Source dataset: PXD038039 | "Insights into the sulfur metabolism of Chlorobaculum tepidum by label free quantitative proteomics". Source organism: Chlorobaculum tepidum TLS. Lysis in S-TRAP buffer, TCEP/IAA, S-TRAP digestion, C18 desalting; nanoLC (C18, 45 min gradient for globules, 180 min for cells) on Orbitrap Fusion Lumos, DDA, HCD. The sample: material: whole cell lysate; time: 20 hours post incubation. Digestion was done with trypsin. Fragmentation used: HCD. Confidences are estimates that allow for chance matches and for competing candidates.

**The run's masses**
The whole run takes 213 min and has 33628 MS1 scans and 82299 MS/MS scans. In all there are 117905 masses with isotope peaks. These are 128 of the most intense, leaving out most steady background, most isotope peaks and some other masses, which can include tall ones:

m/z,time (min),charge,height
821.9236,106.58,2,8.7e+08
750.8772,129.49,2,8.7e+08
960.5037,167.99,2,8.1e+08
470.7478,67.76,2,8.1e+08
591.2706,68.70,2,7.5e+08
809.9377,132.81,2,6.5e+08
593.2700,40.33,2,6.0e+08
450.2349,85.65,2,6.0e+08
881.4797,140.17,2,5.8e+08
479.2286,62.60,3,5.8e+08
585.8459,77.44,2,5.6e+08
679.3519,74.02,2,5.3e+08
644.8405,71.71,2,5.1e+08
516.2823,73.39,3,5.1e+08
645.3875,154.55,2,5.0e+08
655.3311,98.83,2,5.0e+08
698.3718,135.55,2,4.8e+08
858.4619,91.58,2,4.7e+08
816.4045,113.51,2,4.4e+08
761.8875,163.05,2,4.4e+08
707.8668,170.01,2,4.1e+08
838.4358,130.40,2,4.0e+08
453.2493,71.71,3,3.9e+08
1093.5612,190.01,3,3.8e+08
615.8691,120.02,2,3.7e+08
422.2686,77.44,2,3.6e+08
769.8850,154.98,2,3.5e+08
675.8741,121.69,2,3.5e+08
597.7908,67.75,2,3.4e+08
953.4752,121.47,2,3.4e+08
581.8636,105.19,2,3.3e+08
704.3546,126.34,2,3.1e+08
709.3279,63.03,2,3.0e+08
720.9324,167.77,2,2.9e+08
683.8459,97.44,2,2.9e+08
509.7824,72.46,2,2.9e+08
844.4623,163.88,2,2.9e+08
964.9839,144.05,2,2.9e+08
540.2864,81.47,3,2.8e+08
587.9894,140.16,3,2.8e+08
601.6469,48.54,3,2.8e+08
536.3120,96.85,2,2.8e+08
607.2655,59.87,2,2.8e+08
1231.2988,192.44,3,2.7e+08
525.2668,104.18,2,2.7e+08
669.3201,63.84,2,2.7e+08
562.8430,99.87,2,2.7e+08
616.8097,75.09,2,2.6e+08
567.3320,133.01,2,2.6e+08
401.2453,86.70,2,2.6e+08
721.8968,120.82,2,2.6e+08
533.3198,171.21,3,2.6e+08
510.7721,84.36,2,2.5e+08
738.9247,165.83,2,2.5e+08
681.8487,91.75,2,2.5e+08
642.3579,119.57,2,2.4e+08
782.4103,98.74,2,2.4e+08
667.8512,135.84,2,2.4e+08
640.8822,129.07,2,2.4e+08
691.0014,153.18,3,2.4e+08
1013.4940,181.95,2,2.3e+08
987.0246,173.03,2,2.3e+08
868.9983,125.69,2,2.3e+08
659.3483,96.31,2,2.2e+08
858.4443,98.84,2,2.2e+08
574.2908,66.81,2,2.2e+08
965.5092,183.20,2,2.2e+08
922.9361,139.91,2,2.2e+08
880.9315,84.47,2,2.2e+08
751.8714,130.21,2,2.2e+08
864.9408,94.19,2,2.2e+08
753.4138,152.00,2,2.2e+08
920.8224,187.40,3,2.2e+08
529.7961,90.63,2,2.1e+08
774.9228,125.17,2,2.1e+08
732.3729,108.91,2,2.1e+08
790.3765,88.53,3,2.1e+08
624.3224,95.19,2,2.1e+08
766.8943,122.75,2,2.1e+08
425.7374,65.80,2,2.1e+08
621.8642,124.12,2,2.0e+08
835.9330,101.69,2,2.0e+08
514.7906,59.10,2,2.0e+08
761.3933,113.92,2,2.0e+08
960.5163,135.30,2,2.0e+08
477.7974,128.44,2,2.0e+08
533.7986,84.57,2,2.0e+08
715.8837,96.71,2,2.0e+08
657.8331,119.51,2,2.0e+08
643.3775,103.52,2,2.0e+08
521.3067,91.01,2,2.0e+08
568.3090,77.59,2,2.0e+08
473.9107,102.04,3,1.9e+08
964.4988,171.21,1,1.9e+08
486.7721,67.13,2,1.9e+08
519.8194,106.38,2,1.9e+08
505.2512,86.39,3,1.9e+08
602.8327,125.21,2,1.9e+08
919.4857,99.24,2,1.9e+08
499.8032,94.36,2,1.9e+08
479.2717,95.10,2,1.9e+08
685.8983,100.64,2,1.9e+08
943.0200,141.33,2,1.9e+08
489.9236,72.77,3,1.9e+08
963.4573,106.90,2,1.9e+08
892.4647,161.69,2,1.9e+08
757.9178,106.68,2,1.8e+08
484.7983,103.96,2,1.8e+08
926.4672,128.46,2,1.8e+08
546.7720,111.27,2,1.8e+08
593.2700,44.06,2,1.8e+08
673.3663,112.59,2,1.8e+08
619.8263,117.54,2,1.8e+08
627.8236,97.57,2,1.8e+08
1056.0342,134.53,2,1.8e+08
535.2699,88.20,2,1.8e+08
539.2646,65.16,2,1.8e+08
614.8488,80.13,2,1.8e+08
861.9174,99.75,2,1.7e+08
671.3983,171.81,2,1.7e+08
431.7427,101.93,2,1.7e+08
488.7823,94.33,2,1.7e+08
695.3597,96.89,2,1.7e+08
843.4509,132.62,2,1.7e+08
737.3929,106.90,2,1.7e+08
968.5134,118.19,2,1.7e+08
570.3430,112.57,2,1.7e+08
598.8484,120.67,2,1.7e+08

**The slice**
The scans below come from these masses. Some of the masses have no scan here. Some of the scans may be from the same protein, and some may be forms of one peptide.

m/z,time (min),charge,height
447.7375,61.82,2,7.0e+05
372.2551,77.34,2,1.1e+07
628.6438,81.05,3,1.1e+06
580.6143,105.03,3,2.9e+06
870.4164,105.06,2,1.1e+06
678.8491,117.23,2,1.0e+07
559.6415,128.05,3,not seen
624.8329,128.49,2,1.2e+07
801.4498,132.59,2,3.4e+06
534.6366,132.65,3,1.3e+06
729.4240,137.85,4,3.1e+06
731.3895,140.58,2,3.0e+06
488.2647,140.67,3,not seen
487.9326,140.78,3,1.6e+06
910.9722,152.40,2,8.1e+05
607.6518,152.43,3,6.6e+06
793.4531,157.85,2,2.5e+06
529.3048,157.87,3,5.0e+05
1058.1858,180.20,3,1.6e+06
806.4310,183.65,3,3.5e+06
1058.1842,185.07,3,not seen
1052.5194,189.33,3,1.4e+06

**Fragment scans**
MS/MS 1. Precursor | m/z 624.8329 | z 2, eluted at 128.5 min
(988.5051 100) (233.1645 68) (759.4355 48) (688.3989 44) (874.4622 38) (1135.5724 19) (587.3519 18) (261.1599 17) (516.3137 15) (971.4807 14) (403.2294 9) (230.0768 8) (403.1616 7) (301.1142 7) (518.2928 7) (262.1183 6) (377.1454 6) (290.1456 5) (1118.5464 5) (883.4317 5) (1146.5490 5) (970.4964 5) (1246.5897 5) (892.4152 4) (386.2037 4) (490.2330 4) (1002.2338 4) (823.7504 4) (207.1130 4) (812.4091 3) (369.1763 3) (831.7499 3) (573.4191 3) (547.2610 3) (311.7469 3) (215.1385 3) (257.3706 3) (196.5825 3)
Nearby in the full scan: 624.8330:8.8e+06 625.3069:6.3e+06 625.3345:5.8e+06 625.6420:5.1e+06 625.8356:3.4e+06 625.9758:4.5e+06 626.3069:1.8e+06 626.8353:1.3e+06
Candidate: LFNDATALLDR, 99%
Peaks accounted for:
| m/z | ion |
|---|---|
| 230.08 | int. ND |
| 233.16 | a2 |
| 261.16 | b2 |
| 262.12 | int. FN |
| 290.15 | y2 |
| 301.11 | int. NDA |
| 377.15 | int. FND |
| 386.20 | y3-NH3 |
| 403.23 | y3 |
| 490.23 | b4 |
| 516.31 | y4 |
| 587.35 | y5 |
| 688.40 | y6 |
| 759.44 | y7 |
| 874.46 | y8 |
| 970.50 | y9-H2O |
| 971.48 | y9-NH3 |
| 988.51 | y9 |
| 1118.55 | y10-NH3 |
| 1135.57 | y10 |

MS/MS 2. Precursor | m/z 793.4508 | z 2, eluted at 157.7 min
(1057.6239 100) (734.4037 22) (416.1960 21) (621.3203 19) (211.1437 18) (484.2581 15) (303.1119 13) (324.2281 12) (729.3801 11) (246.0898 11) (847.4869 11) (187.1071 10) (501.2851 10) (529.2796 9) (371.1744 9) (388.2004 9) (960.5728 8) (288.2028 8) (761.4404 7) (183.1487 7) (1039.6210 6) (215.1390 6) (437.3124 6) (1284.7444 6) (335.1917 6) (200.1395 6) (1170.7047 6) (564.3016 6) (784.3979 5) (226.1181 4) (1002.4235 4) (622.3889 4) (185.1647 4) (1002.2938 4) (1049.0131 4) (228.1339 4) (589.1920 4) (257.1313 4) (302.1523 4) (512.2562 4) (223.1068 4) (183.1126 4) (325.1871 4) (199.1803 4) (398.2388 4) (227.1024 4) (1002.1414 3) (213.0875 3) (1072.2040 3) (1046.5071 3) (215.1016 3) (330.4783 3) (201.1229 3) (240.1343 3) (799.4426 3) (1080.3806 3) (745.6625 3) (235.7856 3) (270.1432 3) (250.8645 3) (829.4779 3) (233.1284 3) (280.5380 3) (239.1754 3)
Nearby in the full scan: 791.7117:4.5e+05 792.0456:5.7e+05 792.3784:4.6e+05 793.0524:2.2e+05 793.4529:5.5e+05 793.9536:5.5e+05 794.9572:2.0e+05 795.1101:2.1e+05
Candidate: LGMNIPLIIGGATTSK, 99%
Peaks accounted for:
| m/z | ion |
|---|---|
| 183.15 | int. IP-CO |
| 200.14 | int. NI-CO |
| 211.14 | int. IP |
| 228.13 | int. NI |
| 246.09 | int. MN |
| 302.15 | b3 |
| 303.11 | int. GMN |
| 324.23 | int. IPL |
| 325.19 | int. NIP |
| 335.19 | y3 |
| 388.20 | a4 |
| 416.20 | b4 |
| 437.31 | int. IPLI |
| 501.29 | a5 |
| 512.26 | b5-NH3 |
| 529.28 | b5 |
| 564.30 | y6 |
| 621.32 | y7 |
| 734.40 | y8 |
| 829.48 | y9-H2O |
| 847.49 | y9 |
| 960.57 | y10 |
| 1039.62 | y11-H2O |
| 1057.62 | y11 |
| 1170.70 | y12 |
| 1284.74 | y13 |

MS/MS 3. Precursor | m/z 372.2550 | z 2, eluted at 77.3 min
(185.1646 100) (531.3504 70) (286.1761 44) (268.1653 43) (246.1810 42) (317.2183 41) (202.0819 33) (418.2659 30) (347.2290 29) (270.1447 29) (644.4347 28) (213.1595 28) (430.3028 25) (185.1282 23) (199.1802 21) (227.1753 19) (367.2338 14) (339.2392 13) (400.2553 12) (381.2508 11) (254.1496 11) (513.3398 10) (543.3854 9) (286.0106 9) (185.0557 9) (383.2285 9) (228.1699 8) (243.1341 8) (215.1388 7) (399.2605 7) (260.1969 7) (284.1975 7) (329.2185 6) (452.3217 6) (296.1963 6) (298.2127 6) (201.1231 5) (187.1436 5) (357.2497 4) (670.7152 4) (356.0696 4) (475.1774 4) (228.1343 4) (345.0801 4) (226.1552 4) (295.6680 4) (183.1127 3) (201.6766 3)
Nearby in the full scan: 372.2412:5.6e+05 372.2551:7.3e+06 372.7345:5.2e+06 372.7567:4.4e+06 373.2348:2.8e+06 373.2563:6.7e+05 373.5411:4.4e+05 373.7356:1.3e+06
Candidate: VLLATVK, 99%
Peaks accounted for:
| m/z | ion |
|---|---|
| 185.13 | int. LA |
| 185.16 | a2 |
| 199.18 | int. LL-CO |
| 201.12 | y4-NH3(2+) |
| 213.16 | b2 |
| 227.18 | int. LL |
| 228.17 | y2-H2O |
| 246.18 | y2 |
| 268.17 | int. LAT-H2O |
| 286.18 | int. LAT |
| 298.21 | int. LLA |
| 329.22 | y3-H2O |
| 347.23 | y3 |
| 399.26 | int. LLAT |
| 400.26 | y4-H2O |
| 418.27 | y4 |
| 513.34 | y5-H2O |
| 531.35 | y5 |
| 644.43 | y6 |

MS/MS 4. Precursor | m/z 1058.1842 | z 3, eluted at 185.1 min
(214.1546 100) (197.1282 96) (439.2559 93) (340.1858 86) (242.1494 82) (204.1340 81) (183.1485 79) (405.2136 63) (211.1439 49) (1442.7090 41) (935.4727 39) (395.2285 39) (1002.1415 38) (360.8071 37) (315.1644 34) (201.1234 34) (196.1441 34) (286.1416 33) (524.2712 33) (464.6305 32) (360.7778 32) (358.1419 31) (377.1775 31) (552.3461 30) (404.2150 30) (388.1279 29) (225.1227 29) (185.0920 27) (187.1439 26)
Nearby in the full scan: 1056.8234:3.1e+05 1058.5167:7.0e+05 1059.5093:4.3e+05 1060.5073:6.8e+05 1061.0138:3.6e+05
Candidate: QLYPSPLEVIEGPLM[+15.9949]N[+0.9840]GMNHVGDLFAEGK, 40%; else QLYPSPLEVIEGPLM[+15.9949]NGMN[+0.9840]HVGDLFAEGK, 5%; else QLYPSPLEVIEGPLM[+15.9949]NGMNHVGDLFAEGK via the M+1 peak, 5%
Peaks accounted for (top candidate):
| m/z | ion |
|---|---|
| 204.13 | y2 |
| 214.15 | a2 |
| 225.12 | b2-NH3 |
| 242.15 | b2 |
| 286.14 | int. GDL |
| 315.16 | y3-H2O |
| 340.19 | int. PLE |
| 395.23 | int. PSPL |
| 404.22 | y4 |
| 405.21 | b3 |
| 439.26 | int. PLEV |
| 524.27 | int. PSPLE |
| 935.47 | y9 |

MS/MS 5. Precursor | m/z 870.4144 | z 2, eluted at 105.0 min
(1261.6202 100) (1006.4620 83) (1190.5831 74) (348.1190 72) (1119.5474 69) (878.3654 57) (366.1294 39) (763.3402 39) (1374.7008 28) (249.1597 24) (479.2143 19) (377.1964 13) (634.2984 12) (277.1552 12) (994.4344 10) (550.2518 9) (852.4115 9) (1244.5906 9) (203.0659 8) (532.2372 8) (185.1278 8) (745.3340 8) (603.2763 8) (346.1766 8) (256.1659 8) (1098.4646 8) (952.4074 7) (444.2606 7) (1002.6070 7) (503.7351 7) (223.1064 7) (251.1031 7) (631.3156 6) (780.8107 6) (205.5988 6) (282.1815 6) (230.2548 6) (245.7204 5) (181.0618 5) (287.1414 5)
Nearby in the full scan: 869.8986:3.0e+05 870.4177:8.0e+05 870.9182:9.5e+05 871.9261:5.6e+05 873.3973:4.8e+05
Candidate: DSYIAALKDEQEAMR, 99%
Peaks accounted for:
| m/z | ion |
|---|---|
| 185.13 | int. IA |
| 203.07 | b2 |
| 223.11 | int. SY-CO |
| 249.16 | int. YI-CO |
| 251.10 | int. SY |
| 256.17 | int. IAA |
| 277.16 | int. YI |
| 348.12 | b3-H2O |
| 366.13 | b3 |
| 377.20 | y3 |
| 479.21 | b4 |
| 503.74 | y8(2+) |
| 532.24 | b5-H2O |
| 550.25 | b5 |
| 603.28 | b6-H2O |
| 631.32 | y11(2+) |
| 634.30 | y5 |
| 745.33 | y6-H2O |
| 763.34 | y6 |
| 878.37 | y7 |
| 1006.46 | y8 |
| 1119.55 | y9 |
| 1190.58 | y10 |
| 1244.59 | y11-NH3 |
| 1261.62 | y11 |
| 1374.70 | y12 |

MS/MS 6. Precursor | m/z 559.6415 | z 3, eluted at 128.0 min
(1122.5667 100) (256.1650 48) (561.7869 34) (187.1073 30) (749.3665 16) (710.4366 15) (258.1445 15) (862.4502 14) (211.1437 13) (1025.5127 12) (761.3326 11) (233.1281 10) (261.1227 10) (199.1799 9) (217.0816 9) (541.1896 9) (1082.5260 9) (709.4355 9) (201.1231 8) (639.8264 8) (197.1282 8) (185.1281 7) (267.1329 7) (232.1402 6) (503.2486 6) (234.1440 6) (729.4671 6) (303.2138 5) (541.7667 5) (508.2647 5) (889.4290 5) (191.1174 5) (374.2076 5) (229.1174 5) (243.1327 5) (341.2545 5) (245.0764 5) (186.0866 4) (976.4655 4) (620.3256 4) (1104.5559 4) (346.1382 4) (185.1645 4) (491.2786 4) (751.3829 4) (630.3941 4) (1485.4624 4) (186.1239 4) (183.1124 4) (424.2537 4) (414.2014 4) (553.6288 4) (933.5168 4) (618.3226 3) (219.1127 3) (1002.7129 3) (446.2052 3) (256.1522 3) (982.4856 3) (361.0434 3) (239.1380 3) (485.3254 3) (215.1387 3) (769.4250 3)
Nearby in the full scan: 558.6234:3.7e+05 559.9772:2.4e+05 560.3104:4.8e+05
Candidate: SVAALIPYIEEEKSK, 99%
Peaks accounted for:
| m/z | ion |
|---|---|
| 185.13 | int. AL |
| 187.11 | b2 |
| 211.14 | int. IP |
| 215.14 | int. IE-CO |
| 233.13 | int. PY-CO |
| 234.14 | y2 |
| 243.13 | int. IE |
| 256.17 | int. AAL |
| 258.14 | b3 |
| 261.12 | int. PY |
| 374.21 | int. IPY |
| 424.25 | b5-H2O |
| 491.28 | y4 |
| 503.25 | int. PYIE |
| 561.79 | y9(2+) |
| 618.32 | y10(2+) |
| 620.33 | y5 |
| 749.37 | y6 |
| 761.33 | int. PYIEEE |
| 862.45 | y7 |
| 1025.51 | y8 |
| 1104.56 | y9-H2O |
| 1122.57 | y9 |

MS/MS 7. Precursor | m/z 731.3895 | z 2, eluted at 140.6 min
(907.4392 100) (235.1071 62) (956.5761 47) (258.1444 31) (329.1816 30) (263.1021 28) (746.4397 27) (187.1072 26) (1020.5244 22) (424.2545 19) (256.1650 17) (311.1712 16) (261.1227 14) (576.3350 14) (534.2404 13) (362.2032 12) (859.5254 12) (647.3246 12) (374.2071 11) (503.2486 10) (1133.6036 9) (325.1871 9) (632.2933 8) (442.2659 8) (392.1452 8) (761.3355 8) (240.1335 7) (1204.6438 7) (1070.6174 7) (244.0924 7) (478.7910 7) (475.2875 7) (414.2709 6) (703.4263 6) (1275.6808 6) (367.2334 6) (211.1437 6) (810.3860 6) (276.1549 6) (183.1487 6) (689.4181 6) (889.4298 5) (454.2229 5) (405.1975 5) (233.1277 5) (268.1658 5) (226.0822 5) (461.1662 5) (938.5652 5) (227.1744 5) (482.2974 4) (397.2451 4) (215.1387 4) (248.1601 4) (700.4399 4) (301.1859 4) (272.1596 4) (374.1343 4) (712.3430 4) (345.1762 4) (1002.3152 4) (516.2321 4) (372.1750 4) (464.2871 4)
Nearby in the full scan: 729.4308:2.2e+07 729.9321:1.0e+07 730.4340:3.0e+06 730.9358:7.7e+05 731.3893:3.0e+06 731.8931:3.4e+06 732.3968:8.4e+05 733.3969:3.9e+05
Relative to scan 6, the neutral mass is about 215.14 Da lighter. The peaks in common include that scan's b2 and b3. Shifted by that mass: that scan's y5 to 405.20 (y3 here), y6 to 534.24 (y4 here), y7 to 647.32 (y5 here), y8 to 810.39 (y6 here), y9 to 907.44 (y7 here).
Candidate: SVAALIPYIEEEK, 90%
Peaks accounted for:
| m/z | ion |
|---|---|
| 183.15 | int. IP-CO |
| 187.11 | b2 |
| 211.14 | int. IP |
| 227.17 | int. LI |
| 233.13 | int. PY-CO |
| 240.13 | b3-H2O |
| 256.17 | int. AAL |
| 258.14 | b3 |
| 261.12 | int. PY |
| 276.15 | y2 |
| 301.19 | a4 |
| 311.17 | b4-H2O |
| 329.18 | b4 |
| 372.18 | int. IEE |
| 374.21 | int. IPY |
| 405.20 | y3 |
| 414.27 | a5 |
| 424.25 | b5-H2O |
| 442.27 | b5 |
| 454.22 | y7(2+) |
| 503.25 | int. PYIE |
| 516.23 | y4-H2O |
| 534.24 | y4 |
| 632.29 | int. PYIEE |
| 647.32 | y5 |
| 761.34 | int. PYIEEE |
| 810.39 | y6 |
| 889.43 | y7-H2O |
| 907.44 | y7 |
| 1020.52 | y8 |
| 1133.60 | y9 |
| 1204.64 | y10 |
| 1275.68 | y11 |

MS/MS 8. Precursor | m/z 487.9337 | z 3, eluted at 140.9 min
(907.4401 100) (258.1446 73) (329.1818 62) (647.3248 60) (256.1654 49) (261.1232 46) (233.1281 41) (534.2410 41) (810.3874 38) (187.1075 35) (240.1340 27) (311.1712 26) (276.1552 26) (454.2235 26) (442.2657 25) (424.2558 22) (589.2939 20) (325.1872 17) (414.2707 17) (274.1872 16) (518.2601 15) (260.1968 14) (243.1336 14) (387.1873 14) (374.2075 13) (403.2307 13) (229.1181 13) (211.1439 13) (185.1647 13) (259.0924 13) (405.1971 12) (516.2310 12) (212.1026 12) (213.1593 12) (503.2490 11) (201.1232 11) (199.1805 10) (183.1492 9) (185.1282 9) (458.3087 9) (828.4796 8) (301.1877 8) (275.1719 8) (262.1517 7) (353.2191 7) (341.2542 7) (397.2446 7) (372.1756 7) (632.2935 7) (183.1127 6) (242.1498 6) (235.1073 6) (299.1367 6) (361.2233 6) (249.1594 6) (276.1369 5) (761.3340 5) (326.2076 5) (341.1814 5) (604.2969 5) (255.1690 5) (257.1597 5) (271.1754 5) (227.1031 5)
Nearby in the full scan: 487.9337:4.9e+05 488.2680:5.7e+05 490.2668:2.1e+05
The same neutral mass as scan 7, in a different charge state and at about the same time. The peaks in common include that scan's b5, y2, y3, y4, y5, y6, y7 and y7(2+).
Candidate: SVAALIPYIEEEK, 99%
Peaks accounted for:
| m/z | ion |
|---|---|
| 183.15 | int. IP-CO |
| 185.13 | int. AL |
| 187.11 | b2 |
| 211.14 | int. IP |
| 233.13 | int. PY-CO |
| 240.13 | b3-H2O |
| 242.15 | int. VAA |
| 243.13 | int. IE |
| 256.17 | int. AAL |
| 258.14 | b3 |
| 259.09 | int. EE |
| 261.12 | int. PY |
| 276.16 | y2 |
| 301.19 | a4 |
| 311.17 | b4-H2O |
| 329.18 | b4 |
| 372.18 | int. IEE |
| 374.21 | int. IPY |
| 387.19 | y3-H2O |
| 405.20 | y3 |
| 414.27 | a5 |
| 424.26 | b5-H2O |
| 442.27 | b5 |
| 454.22 | y7(2+) |
| 503.25 | int. PYIE |
| 516.23 | y4-H2O |
| 534.24 | y4 |
| 632.29 | int. PYIEE |
| 647.32 | y5 |
| 761.33 | int. PYIEEE |
| 810.39 | y6 |
| 907.44 | y7 |

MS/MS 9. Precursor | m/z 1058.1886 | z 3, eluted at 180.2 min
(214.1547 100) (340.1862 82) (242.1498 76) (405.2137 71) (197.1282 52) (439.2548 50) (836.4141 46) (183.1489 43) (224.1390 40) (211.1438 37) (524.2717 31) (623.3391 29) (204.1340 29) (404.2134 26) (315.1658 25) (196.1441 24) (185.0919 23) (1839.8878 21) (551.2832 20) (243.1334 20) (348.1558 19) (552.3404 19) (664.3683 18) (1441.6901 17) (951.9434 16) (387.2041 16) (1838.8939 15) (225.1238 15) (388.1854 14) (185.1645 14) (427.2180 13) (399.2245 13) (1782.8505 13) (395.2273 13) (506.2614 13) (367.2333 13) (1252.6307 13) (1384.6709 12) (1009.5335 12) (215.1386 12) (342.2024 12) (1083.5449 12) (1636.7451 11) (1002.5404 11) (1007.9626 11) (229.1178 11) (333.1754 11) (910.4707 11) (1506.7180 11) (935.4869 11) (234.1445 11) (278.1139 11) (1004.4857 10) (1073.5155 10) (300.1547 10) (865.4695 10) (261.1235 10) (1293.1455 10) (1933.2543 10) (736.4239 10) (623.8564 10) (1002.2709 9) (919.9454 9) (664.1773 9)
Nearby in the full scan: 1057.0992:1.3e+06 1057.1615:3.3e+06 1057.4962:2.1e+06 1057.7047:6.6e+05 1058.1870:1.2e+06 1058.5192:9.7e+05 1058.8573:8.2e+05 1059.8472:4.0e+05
Candidate: QLYPSPLEVIEGPLM[+15.9949]NGMNHVGDLFAEGK via the M+1 peak, 45%; else QLYPSPLEVIEGPLMNGM[+15.9949]NHVGDLFAEGK via the M+1 peak, 40%
Peaks accounted for (top candidate):
| m/z | ion |
|---|---|
| 183.15 | int. PL-CO |
| 185.09 | int. PS |
| 204.13 | y2 |
| 211.14 | int. PL |
| 214.15 | a2 |
| 215.14 | int. LE-CO |
| 224.14 | b2-H2O |
| 225.12 | b2-NH3 |
| 229.12 | int. EV |
| 242.15 | b2 |
| 243.13 | int. LE |
| 261.12 | int. YP |
| 300.15 | int. IEG |
| 315.17 | y3-H2O |
| 333.18 | y3 |
| 340.19 | int. PLE |
| 342.20 | int. LEV |
| 348.16 | int. YPS |
| 387.20 | b3-H2O |
| 388.19 | b3-NH3 |
| 395.23 | int. PSPL |
| 399.22 | int. VIEG |
| 404.21 | y4 |
| 405.21 | b3 |
| 427.22 | int. SPLE |
| 439.25 | int. PLEV |
| 524.27 | int. PSPLE |
| 551.28 | y5 |
| 552.34 | int. PLEVI |
| 623.34 | int. PSPLEV |
| 664.37 | y6 |
| 836.41 | y8 |
| 910.47 | b8-H2O |
| 919.95 | y18-CH4SO(2+) |
| 935.49 | y9 |
| 951.94 | y18(2+) |
| 1007.96 | y19-NH3(2+) |
| 1009.53 | b9-H2O |
| 1252.63 | b11-NH3 |
| 1384.67 | b25(2+) |
| 1838.89 | y18-CH4SO |
| 1839.89 | y18-CH4SO+i |

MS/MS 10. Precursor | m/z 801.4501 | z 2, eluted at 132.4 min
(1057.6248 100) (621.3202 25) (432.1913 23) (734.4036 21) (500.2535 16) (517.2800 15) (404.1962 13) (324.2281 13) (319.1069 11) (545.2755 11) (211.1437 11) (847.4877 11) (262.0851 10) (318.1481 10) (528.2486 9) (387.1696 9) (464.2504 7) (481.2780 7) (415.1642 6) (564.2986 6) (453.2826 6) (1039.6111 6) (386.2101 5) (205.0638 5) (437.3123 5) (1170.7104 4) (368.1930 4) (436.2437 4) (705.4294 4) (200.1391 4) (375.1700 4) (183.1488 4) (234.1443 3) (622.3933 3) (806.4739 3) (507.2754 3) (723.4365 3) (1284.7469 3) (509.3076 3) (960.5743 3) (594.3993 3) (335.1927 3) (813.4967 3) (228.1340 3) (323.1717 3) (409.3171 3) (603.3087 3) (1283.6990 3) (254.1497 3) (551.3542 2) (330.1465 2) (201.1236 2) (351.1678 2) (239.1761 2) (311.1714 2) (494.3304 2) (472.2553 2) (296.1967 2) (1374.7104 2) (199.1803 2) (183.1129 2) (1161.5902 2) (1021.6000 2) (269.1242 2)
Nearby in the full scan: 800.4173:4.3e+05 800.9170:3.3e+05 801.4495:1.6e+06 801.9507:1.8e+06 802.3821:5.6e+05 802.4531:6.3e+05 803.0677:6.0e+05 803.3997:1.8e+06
Relative to scan 2, this peptide measures about 16.00 Da heavier. Recurring here: scan 2's y6, y7, y8, y9, y10, y11, y12 and y13. Shifted by that mass: that scan's b3 to 318.15, b4 to 432.19, b5 to 545.28.
Candidate: LGM[+15.9949]NIPLIIGGATTSK, 99%
Peaks accounted for:
| m/z | ion |
|---|---|
| 183.15 | int. IP-CO |
| 200.14 | int. NI-CO |
| 205.06 | int. GM[+15.9949] |
| 211.14 | int. IP |
| 228.13 | int. NI |
| 234.14 | y2 |
| 254.15 | b3-CH4SO |
| 262.09 | int. M[+15.9949]N |
| 318.15 | b3 |
| 319.11 | int. GM[+15.9949]N |
| 324.23 | int. IPL |
| 335.19 | y3 |
| 368.19 | b4-CH4SO |
| 375.17 | int. M[+15.9949]NI |
| 404.20 | a4 |
| 415.16 | b4-NH3 |
| 432.19 | b4 |
| 436.24 | y4 |
| 437.31 | int. IPLI |
| 481.28 | b5-CH4SO |
| 494.33 | int. PLIIG |
| 507.28 | y5 |
| 517.28 | a5 |
| 528.25 | b5-NH3 |
| 545.28 | b5 |
| 551.35 | int. PLIIGG |
| 564.30 | y6 |
| 603.31 | y7-H2O |
| 621.32 | y7 |
| 734.40 | y8 |
| 847.49 | y9 |
| 960.57 | y10 |
| 1039.61 | y11-H2O |
| 1057.62 | y11 |
| 1170.71 | y12 |
| 1284.75 | y13 |

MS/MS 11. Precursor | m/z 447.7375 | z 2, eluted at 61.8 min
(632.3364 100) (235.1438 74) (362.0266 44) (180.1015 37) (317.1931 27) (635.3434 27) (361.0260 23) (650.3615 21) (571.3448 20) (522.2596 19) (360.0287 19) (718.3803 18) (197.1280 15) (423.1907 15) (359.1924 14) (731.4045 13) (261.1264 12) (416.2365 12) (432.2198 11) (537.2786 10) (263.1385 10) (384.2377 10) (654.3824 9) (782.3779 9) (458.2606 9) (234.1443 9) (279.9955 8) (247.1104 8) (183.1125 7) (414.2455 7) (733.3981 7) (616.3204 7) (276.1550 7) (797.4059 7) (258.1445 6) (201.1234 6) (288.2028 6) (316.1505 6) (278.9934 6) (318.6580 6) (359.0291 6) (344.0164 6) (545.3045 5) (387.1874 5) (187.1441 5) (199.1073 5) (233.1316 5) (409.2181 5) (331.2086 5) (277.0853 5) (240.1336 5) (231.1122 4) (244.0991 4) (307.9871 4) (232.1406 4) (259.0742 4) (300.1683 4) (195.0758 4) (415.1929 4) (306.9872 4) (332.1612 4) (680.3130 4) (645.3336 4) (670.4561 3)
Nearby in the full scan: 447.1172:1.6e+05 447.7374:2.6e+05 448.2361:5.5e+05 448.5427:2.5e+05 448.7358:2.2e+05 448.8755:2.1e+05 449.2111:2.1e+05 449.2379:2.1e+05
Candidate: YVSLDAAR, 99%
Peaks accounted for:
| m/z | ion |
|---|---|
| 235.14 | a2 |
| 263.14 | b2 |
| 300.17 | y3-NH3 |
| 316.15 | int. SLD |
| 317.19 | y3 |
| 332.16 | b3-H2O |
| 387.19 | int. SLDA |
| 415.19 | y4-NH3 |
| 432.22 | y4 |
| 545.30 | y5 |
| 632.34 | y6 |
| 731.40 | y7 |
Probable co-eluting peptide: LM[+15.9949]IVM[+15.9949]EK (2+), giving b2 261.13, y2 276.16, y3 423.19, y4 522.26, y5 635.34, y6 782.38

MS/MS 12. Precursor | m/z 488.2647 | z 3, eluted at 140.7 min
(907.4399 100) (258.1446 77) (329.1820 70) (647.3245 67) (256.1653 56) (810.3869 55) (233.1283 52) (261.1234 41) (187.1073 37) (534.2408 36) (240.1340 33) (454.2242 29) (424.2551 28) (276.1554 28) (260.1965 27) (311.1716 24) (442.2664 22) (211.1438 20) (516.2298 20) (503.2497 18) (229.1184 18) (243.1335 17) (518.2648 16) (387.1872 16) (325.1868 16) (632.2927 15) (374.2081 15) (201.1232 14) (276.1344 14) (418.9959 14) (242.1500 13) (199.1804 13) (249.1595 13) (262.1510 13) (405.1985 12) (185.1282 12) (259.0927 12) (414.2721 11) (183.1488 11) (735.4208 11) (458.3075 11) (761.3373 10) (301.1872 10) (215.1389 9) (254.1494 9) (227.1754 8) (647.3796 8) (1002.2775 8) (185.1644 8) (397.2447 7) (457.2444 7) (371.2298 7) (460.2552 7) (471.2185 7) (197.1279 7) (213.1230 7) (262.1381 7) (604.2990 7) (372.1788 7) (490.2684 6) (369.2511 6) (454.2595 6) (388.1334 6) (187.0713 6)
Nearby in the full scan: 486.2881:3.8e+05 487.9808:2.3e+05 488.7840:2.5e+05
Candidate: SVAALIPYIEEEK via the M+1 peak, 99%
Peaks accounted for:
| m/z | ion |
|---|---|
| 183.15 | int. IP-CO |
| 185.13 | int. AL |
| 187.11 | b2 |
| 199.18 | int. LI-CO |
| 211.14 | int. IP |
| 215.14 | int. IE-CO |
| 227.18 | int. LI |
| 233.13 | int. PY-CO |
| 240.13 | b3-H2O |
| 242.15 | int. VAA |
| 243.13 | int. IE |
| 256.17 | int. AAL |
| 258.14 | b3 |
| 259.09 | int. EE |
| 261.12 | int. PY |
| 276.16 | y2 |
| 301.19 | a4 |
| 311.17 | b4-H2O |
| 329.18 | b4 |
| 369.25 | int. AALI |
| 372.18 | int. IEE |
| 374.21 | int. IPY |
| 387.19 | y3-H2O |
| 388.13 | int. EEE |
| 405.20 | y3 |
| 414.27 | a5 |
| 424.26 | b5-H2O |
| 442.27 | b5 |
| 454.22 | y7(2+) |
| 503.25 | int. PYIE |
| 516.23 | y4-H2O |
| 534.24 | y4 |
| 632.29 | int. PYIEE |
| 647.32 | y5 |
| 761.34 | int. PYIEEE |
| 810.39 | y6 |
| 907.44 | y7 |

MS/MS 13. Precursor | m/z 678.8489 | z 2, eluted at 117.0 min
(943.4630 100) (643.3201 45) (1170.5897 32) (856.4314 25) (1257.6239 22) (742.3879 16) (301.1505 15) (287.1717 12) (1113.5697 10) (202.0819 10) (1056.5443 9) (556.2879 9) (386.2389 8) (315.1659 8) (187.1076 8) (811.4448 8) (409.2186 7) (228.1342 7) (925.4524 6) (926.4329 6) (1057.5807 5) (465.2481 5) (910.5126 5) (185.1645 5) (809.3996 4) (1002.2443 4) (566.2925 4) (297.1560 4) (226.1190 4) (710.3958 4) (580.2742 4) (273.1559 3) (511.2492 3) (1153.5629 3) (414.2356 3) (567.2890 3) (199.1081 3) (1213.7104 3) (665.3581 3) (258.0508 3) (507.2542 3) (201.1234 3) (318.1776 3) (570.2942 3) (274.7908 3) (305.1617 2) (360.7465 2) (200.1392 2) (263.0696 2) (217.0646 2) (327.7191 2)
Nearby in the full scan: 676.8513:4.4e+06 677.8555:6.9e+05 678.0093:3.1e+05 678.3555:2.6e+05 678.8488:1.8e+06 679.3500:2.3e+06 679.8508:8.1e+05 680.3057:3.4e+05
Candidate: VSGGISNVSFSFR, 99%
Peaks accounted for:
| m/z | ion |
|---|---|
| 187.11 | b2 |
| 201.12 | int. IS |
| 202.08 | int. SN |
| 226.12 | b3-H2O |
| 228.13 | int. GGI |
| 273.16 | a4 |
| 297.16 | int. ISN-H2O |
| 301.15 | b4 |
| 305.16 | y2-NH3 |
| 315.17 | int. ISN |
| 386.24 | a5 |
| 409.22 | y3 |
| 414.24 | b5 |
| 556.29 | y4 |
| 643.32 | y5 |
| 742.39 | y6 |
| 856.43 | y7 |
| 925.45 | y8-H2O |
| 926.43 | y8-NH3 |
| 943.46 | y8 |
| 1056.54 | y9 |
| 1113.57 | y10 |
| 1153.56 | y11-NH3 |
| 1170.59 | y11 |
| 1257.62 | y12 |

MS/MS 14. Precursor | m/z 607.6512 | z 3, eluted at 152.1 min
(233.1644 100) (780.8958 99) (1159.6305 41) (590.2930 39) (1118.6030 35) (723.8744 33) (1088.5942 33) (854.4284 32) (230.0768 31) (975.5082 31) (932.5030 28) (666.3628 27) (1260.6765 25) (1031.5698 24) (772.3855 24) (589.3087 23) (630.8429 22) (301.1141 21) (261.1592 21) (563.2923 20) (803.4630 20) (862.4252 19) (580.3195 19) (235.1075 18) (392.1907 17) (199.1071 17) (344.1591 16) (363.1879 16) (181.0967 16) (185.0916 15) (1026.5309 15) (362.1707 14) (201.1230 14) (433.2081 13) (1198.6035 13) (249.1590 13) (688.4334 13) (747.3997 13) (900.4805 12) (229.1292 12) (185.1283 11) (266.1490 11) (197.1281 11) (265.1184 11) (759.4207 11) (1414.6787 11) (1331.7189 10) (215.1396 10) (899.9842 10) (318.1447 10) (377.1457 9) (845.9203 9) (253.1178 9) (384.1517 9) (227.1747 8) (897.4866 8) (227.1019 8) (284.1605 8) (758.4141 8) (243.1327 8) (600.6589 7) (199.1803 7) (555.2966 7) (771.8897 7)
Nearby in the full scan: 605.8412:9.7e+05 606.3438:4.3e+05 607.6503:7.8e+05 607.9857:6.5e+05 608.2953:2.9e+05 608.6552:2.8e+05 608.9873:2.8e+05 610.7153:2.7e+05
Relative to scan 1, this peptide measures about 572.28 Da heavier. The peaks in common include scan 1's b2. Shifted by that mass: scan 1's y2 to 862.43 (y7 here), y3 to 975.51 (y8 here), y4 to 1088.59 (y9 here), y5 to 1159.63 (y10 here), y6 to 1260.68 (y11 here).
Candidate: LFNDATALLDRIDSEK, 99%
Peaks accounted for:
| m/z | ion |
|---|---|
| 185.13 | int. AL |
| 199.18 | int. LL-CO |
| 227.17 | int. LL |
| 230.08 | int. ND |
| 233.16 | a2 |
| 261.16 | b2 |
| 301.11 | int. NDA |
| 363.19 | y3 |
| 377.15 | int. FND |
| 580.32 | y10(2+) |
| 630.84 | y11(2+) |
| 666.36 | y12(2+) |
| 723.87 | y13(2+) |
| 747.40 | y6 |
| 771.89 | y14-H2O(2+) |
| 772.39 | y14-NH3(2+) |
| 780.90 | y14(2+) |
| 845.92 | y15-NH3(2+) |
| 854.43 | y15(2+) |
| 862.43 | y7 |
| 975.51 | y8 |
| 1088.59 | y9 |
| 1159.63 | y10 |
| 1260.68 | y11 |
| 1331.72 | y12 |

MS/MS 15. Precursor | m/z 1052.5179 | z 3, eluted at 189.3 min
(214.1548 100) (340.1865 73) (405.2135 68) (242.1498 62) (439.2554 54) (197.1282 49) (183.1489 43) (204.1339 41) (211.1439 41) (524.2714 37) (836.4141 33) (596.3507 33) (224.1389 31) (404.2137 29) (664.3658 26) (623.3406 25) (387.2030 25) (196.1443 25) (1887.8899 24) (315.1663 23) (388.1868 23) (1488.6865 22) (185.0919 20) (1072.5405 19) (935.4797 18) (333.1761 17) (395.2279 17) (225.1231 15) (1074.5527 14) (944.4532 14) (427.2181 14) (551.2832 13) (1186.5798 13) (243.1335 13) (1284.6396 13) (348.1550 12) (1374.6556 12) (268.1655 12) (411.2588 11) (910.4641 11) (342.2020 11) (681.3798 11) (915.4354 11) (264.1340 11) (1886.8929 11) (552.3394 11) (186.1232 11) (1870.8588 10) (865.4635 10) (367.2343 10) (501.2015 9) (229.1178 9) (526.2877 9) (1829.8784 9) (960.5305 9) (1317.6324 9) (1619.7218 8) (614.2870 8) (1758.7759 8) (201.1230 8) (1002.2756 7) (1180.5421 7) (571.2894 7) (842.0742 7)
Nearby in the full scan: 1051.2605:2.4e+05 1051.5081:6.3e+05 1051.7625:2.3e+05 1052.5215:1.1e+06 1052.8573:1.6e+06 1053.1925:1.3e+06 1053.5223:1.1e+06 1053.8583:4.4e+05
Candidate: QLYPSPLEVIEGPLMNGMNHVGDLFAEGK, 99%
Peaks accounted for:
| m/z | ion |
|---|---|
| 183.15 | int. PL-CO |
| 185.09 | int. PS |
| 186.12 | y2-H2O |
| 201.12 | int. EV-CO |
| 204.13 | y2 |
| 211.14 | int. PL |
| 214.15 | a2 |
| 224.14 | b2-H2O |
| 225.12 | b2-NH3 |
| 229.12 | int. EV |
| 242.15 | b2 |
| 243.13 | int. LE |
| 268.17 | int. GPL |
| 315.17 | y3-H2O |
| 333.18 | y3 |
| 340.19 | int. PLE |
| 342.20 | int. LEV |
| 348.16 | int. YPS |
| 387.20 | b3-H2O |
| 388.19 | b3-NH3 |
| 395.23 | int. PSPL |
| 404.21 | y4 |
| 405.21 | b3 |
| 427.22 | int. SPLE |
| 439.26 | int. PLEV |
| 524.27 | int. PSPLE |
| 551.28 | y5 |
| 552.34 | int. PLEVI |
| 571.29 | b5-H2O |
| 623.34 | int. PSPLEV |
| 664.37 | y6 |
| 681.38 | int. PLEVIE |
| 836.41 | y8 |
| 910.46 | b8-H2O |
| 915.44 | y17(2+) |
| 935.48 | y9 |
| 1072.54 | y10 |
| 1186.58 | y11 |
| 1317.63 | y12 |
| 1374.66 | y13 |
| 1488.69 | y14 |
| 1619.72 | y15 |
| 1829.88 | y17 |
| 1886.89 | y18 |
| 1887.89 | y18+i |

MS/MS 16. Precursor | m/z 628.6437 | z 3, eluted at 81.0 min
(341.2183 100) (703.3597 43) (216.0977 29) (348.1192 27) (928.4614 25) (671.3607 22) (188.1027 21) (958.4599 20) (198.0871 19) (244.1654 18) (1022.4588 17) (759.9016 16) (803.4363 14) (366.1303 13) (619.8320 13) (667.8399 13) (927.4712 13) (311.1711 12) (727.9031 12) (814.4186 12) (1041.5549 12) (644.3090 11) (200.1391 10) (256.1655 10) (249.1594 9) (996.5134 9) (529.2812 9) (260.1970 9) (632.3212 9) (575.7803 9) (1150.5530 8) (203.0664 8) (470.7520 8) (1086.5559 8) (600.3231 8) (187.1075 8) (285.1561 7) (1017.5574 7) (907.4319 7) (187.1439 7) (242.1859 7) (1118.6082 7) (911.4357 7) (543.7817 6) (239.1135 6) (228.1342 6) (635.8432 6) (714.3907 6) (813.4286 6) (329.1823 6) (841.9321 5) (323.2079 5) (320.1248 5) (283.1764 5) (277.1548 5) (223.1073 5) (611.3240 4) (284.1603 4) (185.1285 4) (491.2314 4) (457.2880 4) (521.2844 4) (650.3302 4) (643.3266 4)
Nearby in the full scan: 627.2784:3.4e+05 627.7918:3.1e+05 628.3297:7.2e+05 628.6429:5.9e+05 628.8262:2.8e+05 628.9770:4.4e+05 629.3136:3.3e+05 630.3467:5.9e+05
Against scan 5, this peptide measures about 144.10 Da heavier. Shared peaks include that scan's b2 and b3. Moved by the same mass, divided by the ion's charge: scan 5's y3 to 521.28 (y4 here), y6 to 907.43 (y7 here), y7 to 1022.46 (y8 here), y8 to 1150.55 (y9 here), y8(2+) to 575.78 (y9(2+) here).
Candidate: DSYIAALKDEQEAM[+15.9949]RK, 99%
Peaks accounted for:
| m/z | ion |
|---|---|
| 203.07 | b2 |
| 256.17 | int. IAA |
| 348.12 | b3-H2O |
| 366.13 | b3 |
| 457.29 | y4-CH4SO |
| 521.28 | y4 |
| 543.78 | y9-CH4SO(2+) |
| 575.78 | y9(2+) |
| 600.32 | y10-CH4SO(2+) |
| 632.32 | y10(2+) |
| 635.84 | y11-CH4SO(2+) |
| 650.33 | y5 |
| 667.84 | y11(2+) |
| 671.36 | y12-CH4SO(2+) |
| 703.36 | y12(2+) |
| 714.39 | y6-CH4SO |
| 727.90 | y13-CH4SO(2+) |
| 759.90 | y13(2+) |
| 907.43 | y7 |
| 958.46 | y8-CH4SO |
| 1022.46 | y8 |
| 1086.56 | y9-CH4SO |
| 1150.55 | y9 |
Probable co-eluting peptide: NTINGLNGMPPK (2+), giving b2 216.10, y2 244.17, b3 329.18, y3 341.22, y5 529.28, y6 643.33, y8 813.43, y9 927.47

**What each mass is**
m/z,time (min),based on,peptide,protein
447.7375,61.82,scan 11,YVSLDAAR,metH
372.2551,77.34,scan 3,VLLATVK,metH
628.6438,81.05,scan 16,DSYIAALKDEQEAM[+15.9949]RK,metH
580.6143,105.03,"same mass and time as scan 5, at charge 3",DSYIAALKDEQEAMR,metH
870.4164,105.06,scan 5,DSYIAALKDEQEAMR,metH
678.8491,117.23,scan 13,VSGGISNVSFSFR,metH
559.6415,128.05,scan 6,SVAALIPYIEEEKSK,metH
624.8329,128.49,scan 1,LFNDATALLDR,metH
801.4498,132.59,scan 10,LGM[+15.9949]NIPLIIGGATTSK,metH
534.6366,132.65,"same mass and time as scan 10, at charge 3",LGM[+15.9949]NIPLIIGGATTSK,metH
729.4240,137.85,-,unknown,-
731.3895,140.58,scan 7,SVAALIPYIEEEK,metH
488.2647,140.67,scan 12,SVAALIPYIEEEK via the M+1 peak,metH
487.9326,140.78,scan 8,SVAALIPYIEEEK,metH
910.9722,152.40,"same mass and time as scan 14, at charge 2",LFNDATALLDRIDSEK,metH
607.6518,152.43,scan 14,LFNDATALLDRIDSEK,metH
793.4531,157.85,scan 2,LGMNIPLIIGGATTSK,metH
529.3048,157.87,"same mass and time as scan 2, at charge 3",LGMNIPLIIGGATTSK,metH
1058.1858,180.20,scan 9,QLYPSPLEVIEGPLM[+15.9949]NGMNHVGDLFAEGK via the M+1 peak (site uncertain),metH
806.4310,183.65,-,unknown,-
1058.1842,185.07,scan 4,QLYPSPLEVIEGPLM[+15.9949]N[+0.9840]GMNHVGDLFAEGK (only a guess),"metH, if the peptide is right"
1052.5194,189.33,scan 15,QLYPSPLEVIEGPLMNGMNHVGDLFAEGK,metH

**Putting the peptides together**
- Scans 1, 2, 3, 5, 6, 7, 8, 9, 10, 11, 12, 13, 14, 15 and 16: 11 peptides of Methionine synthase (metH, Q8KBD1). These scans cover residues 556-568, 680-708, 724-738, 748-754, 823-838, 877-892, 903-910 and 977-992 of its 1228 residues. Scan 4 may belong here too.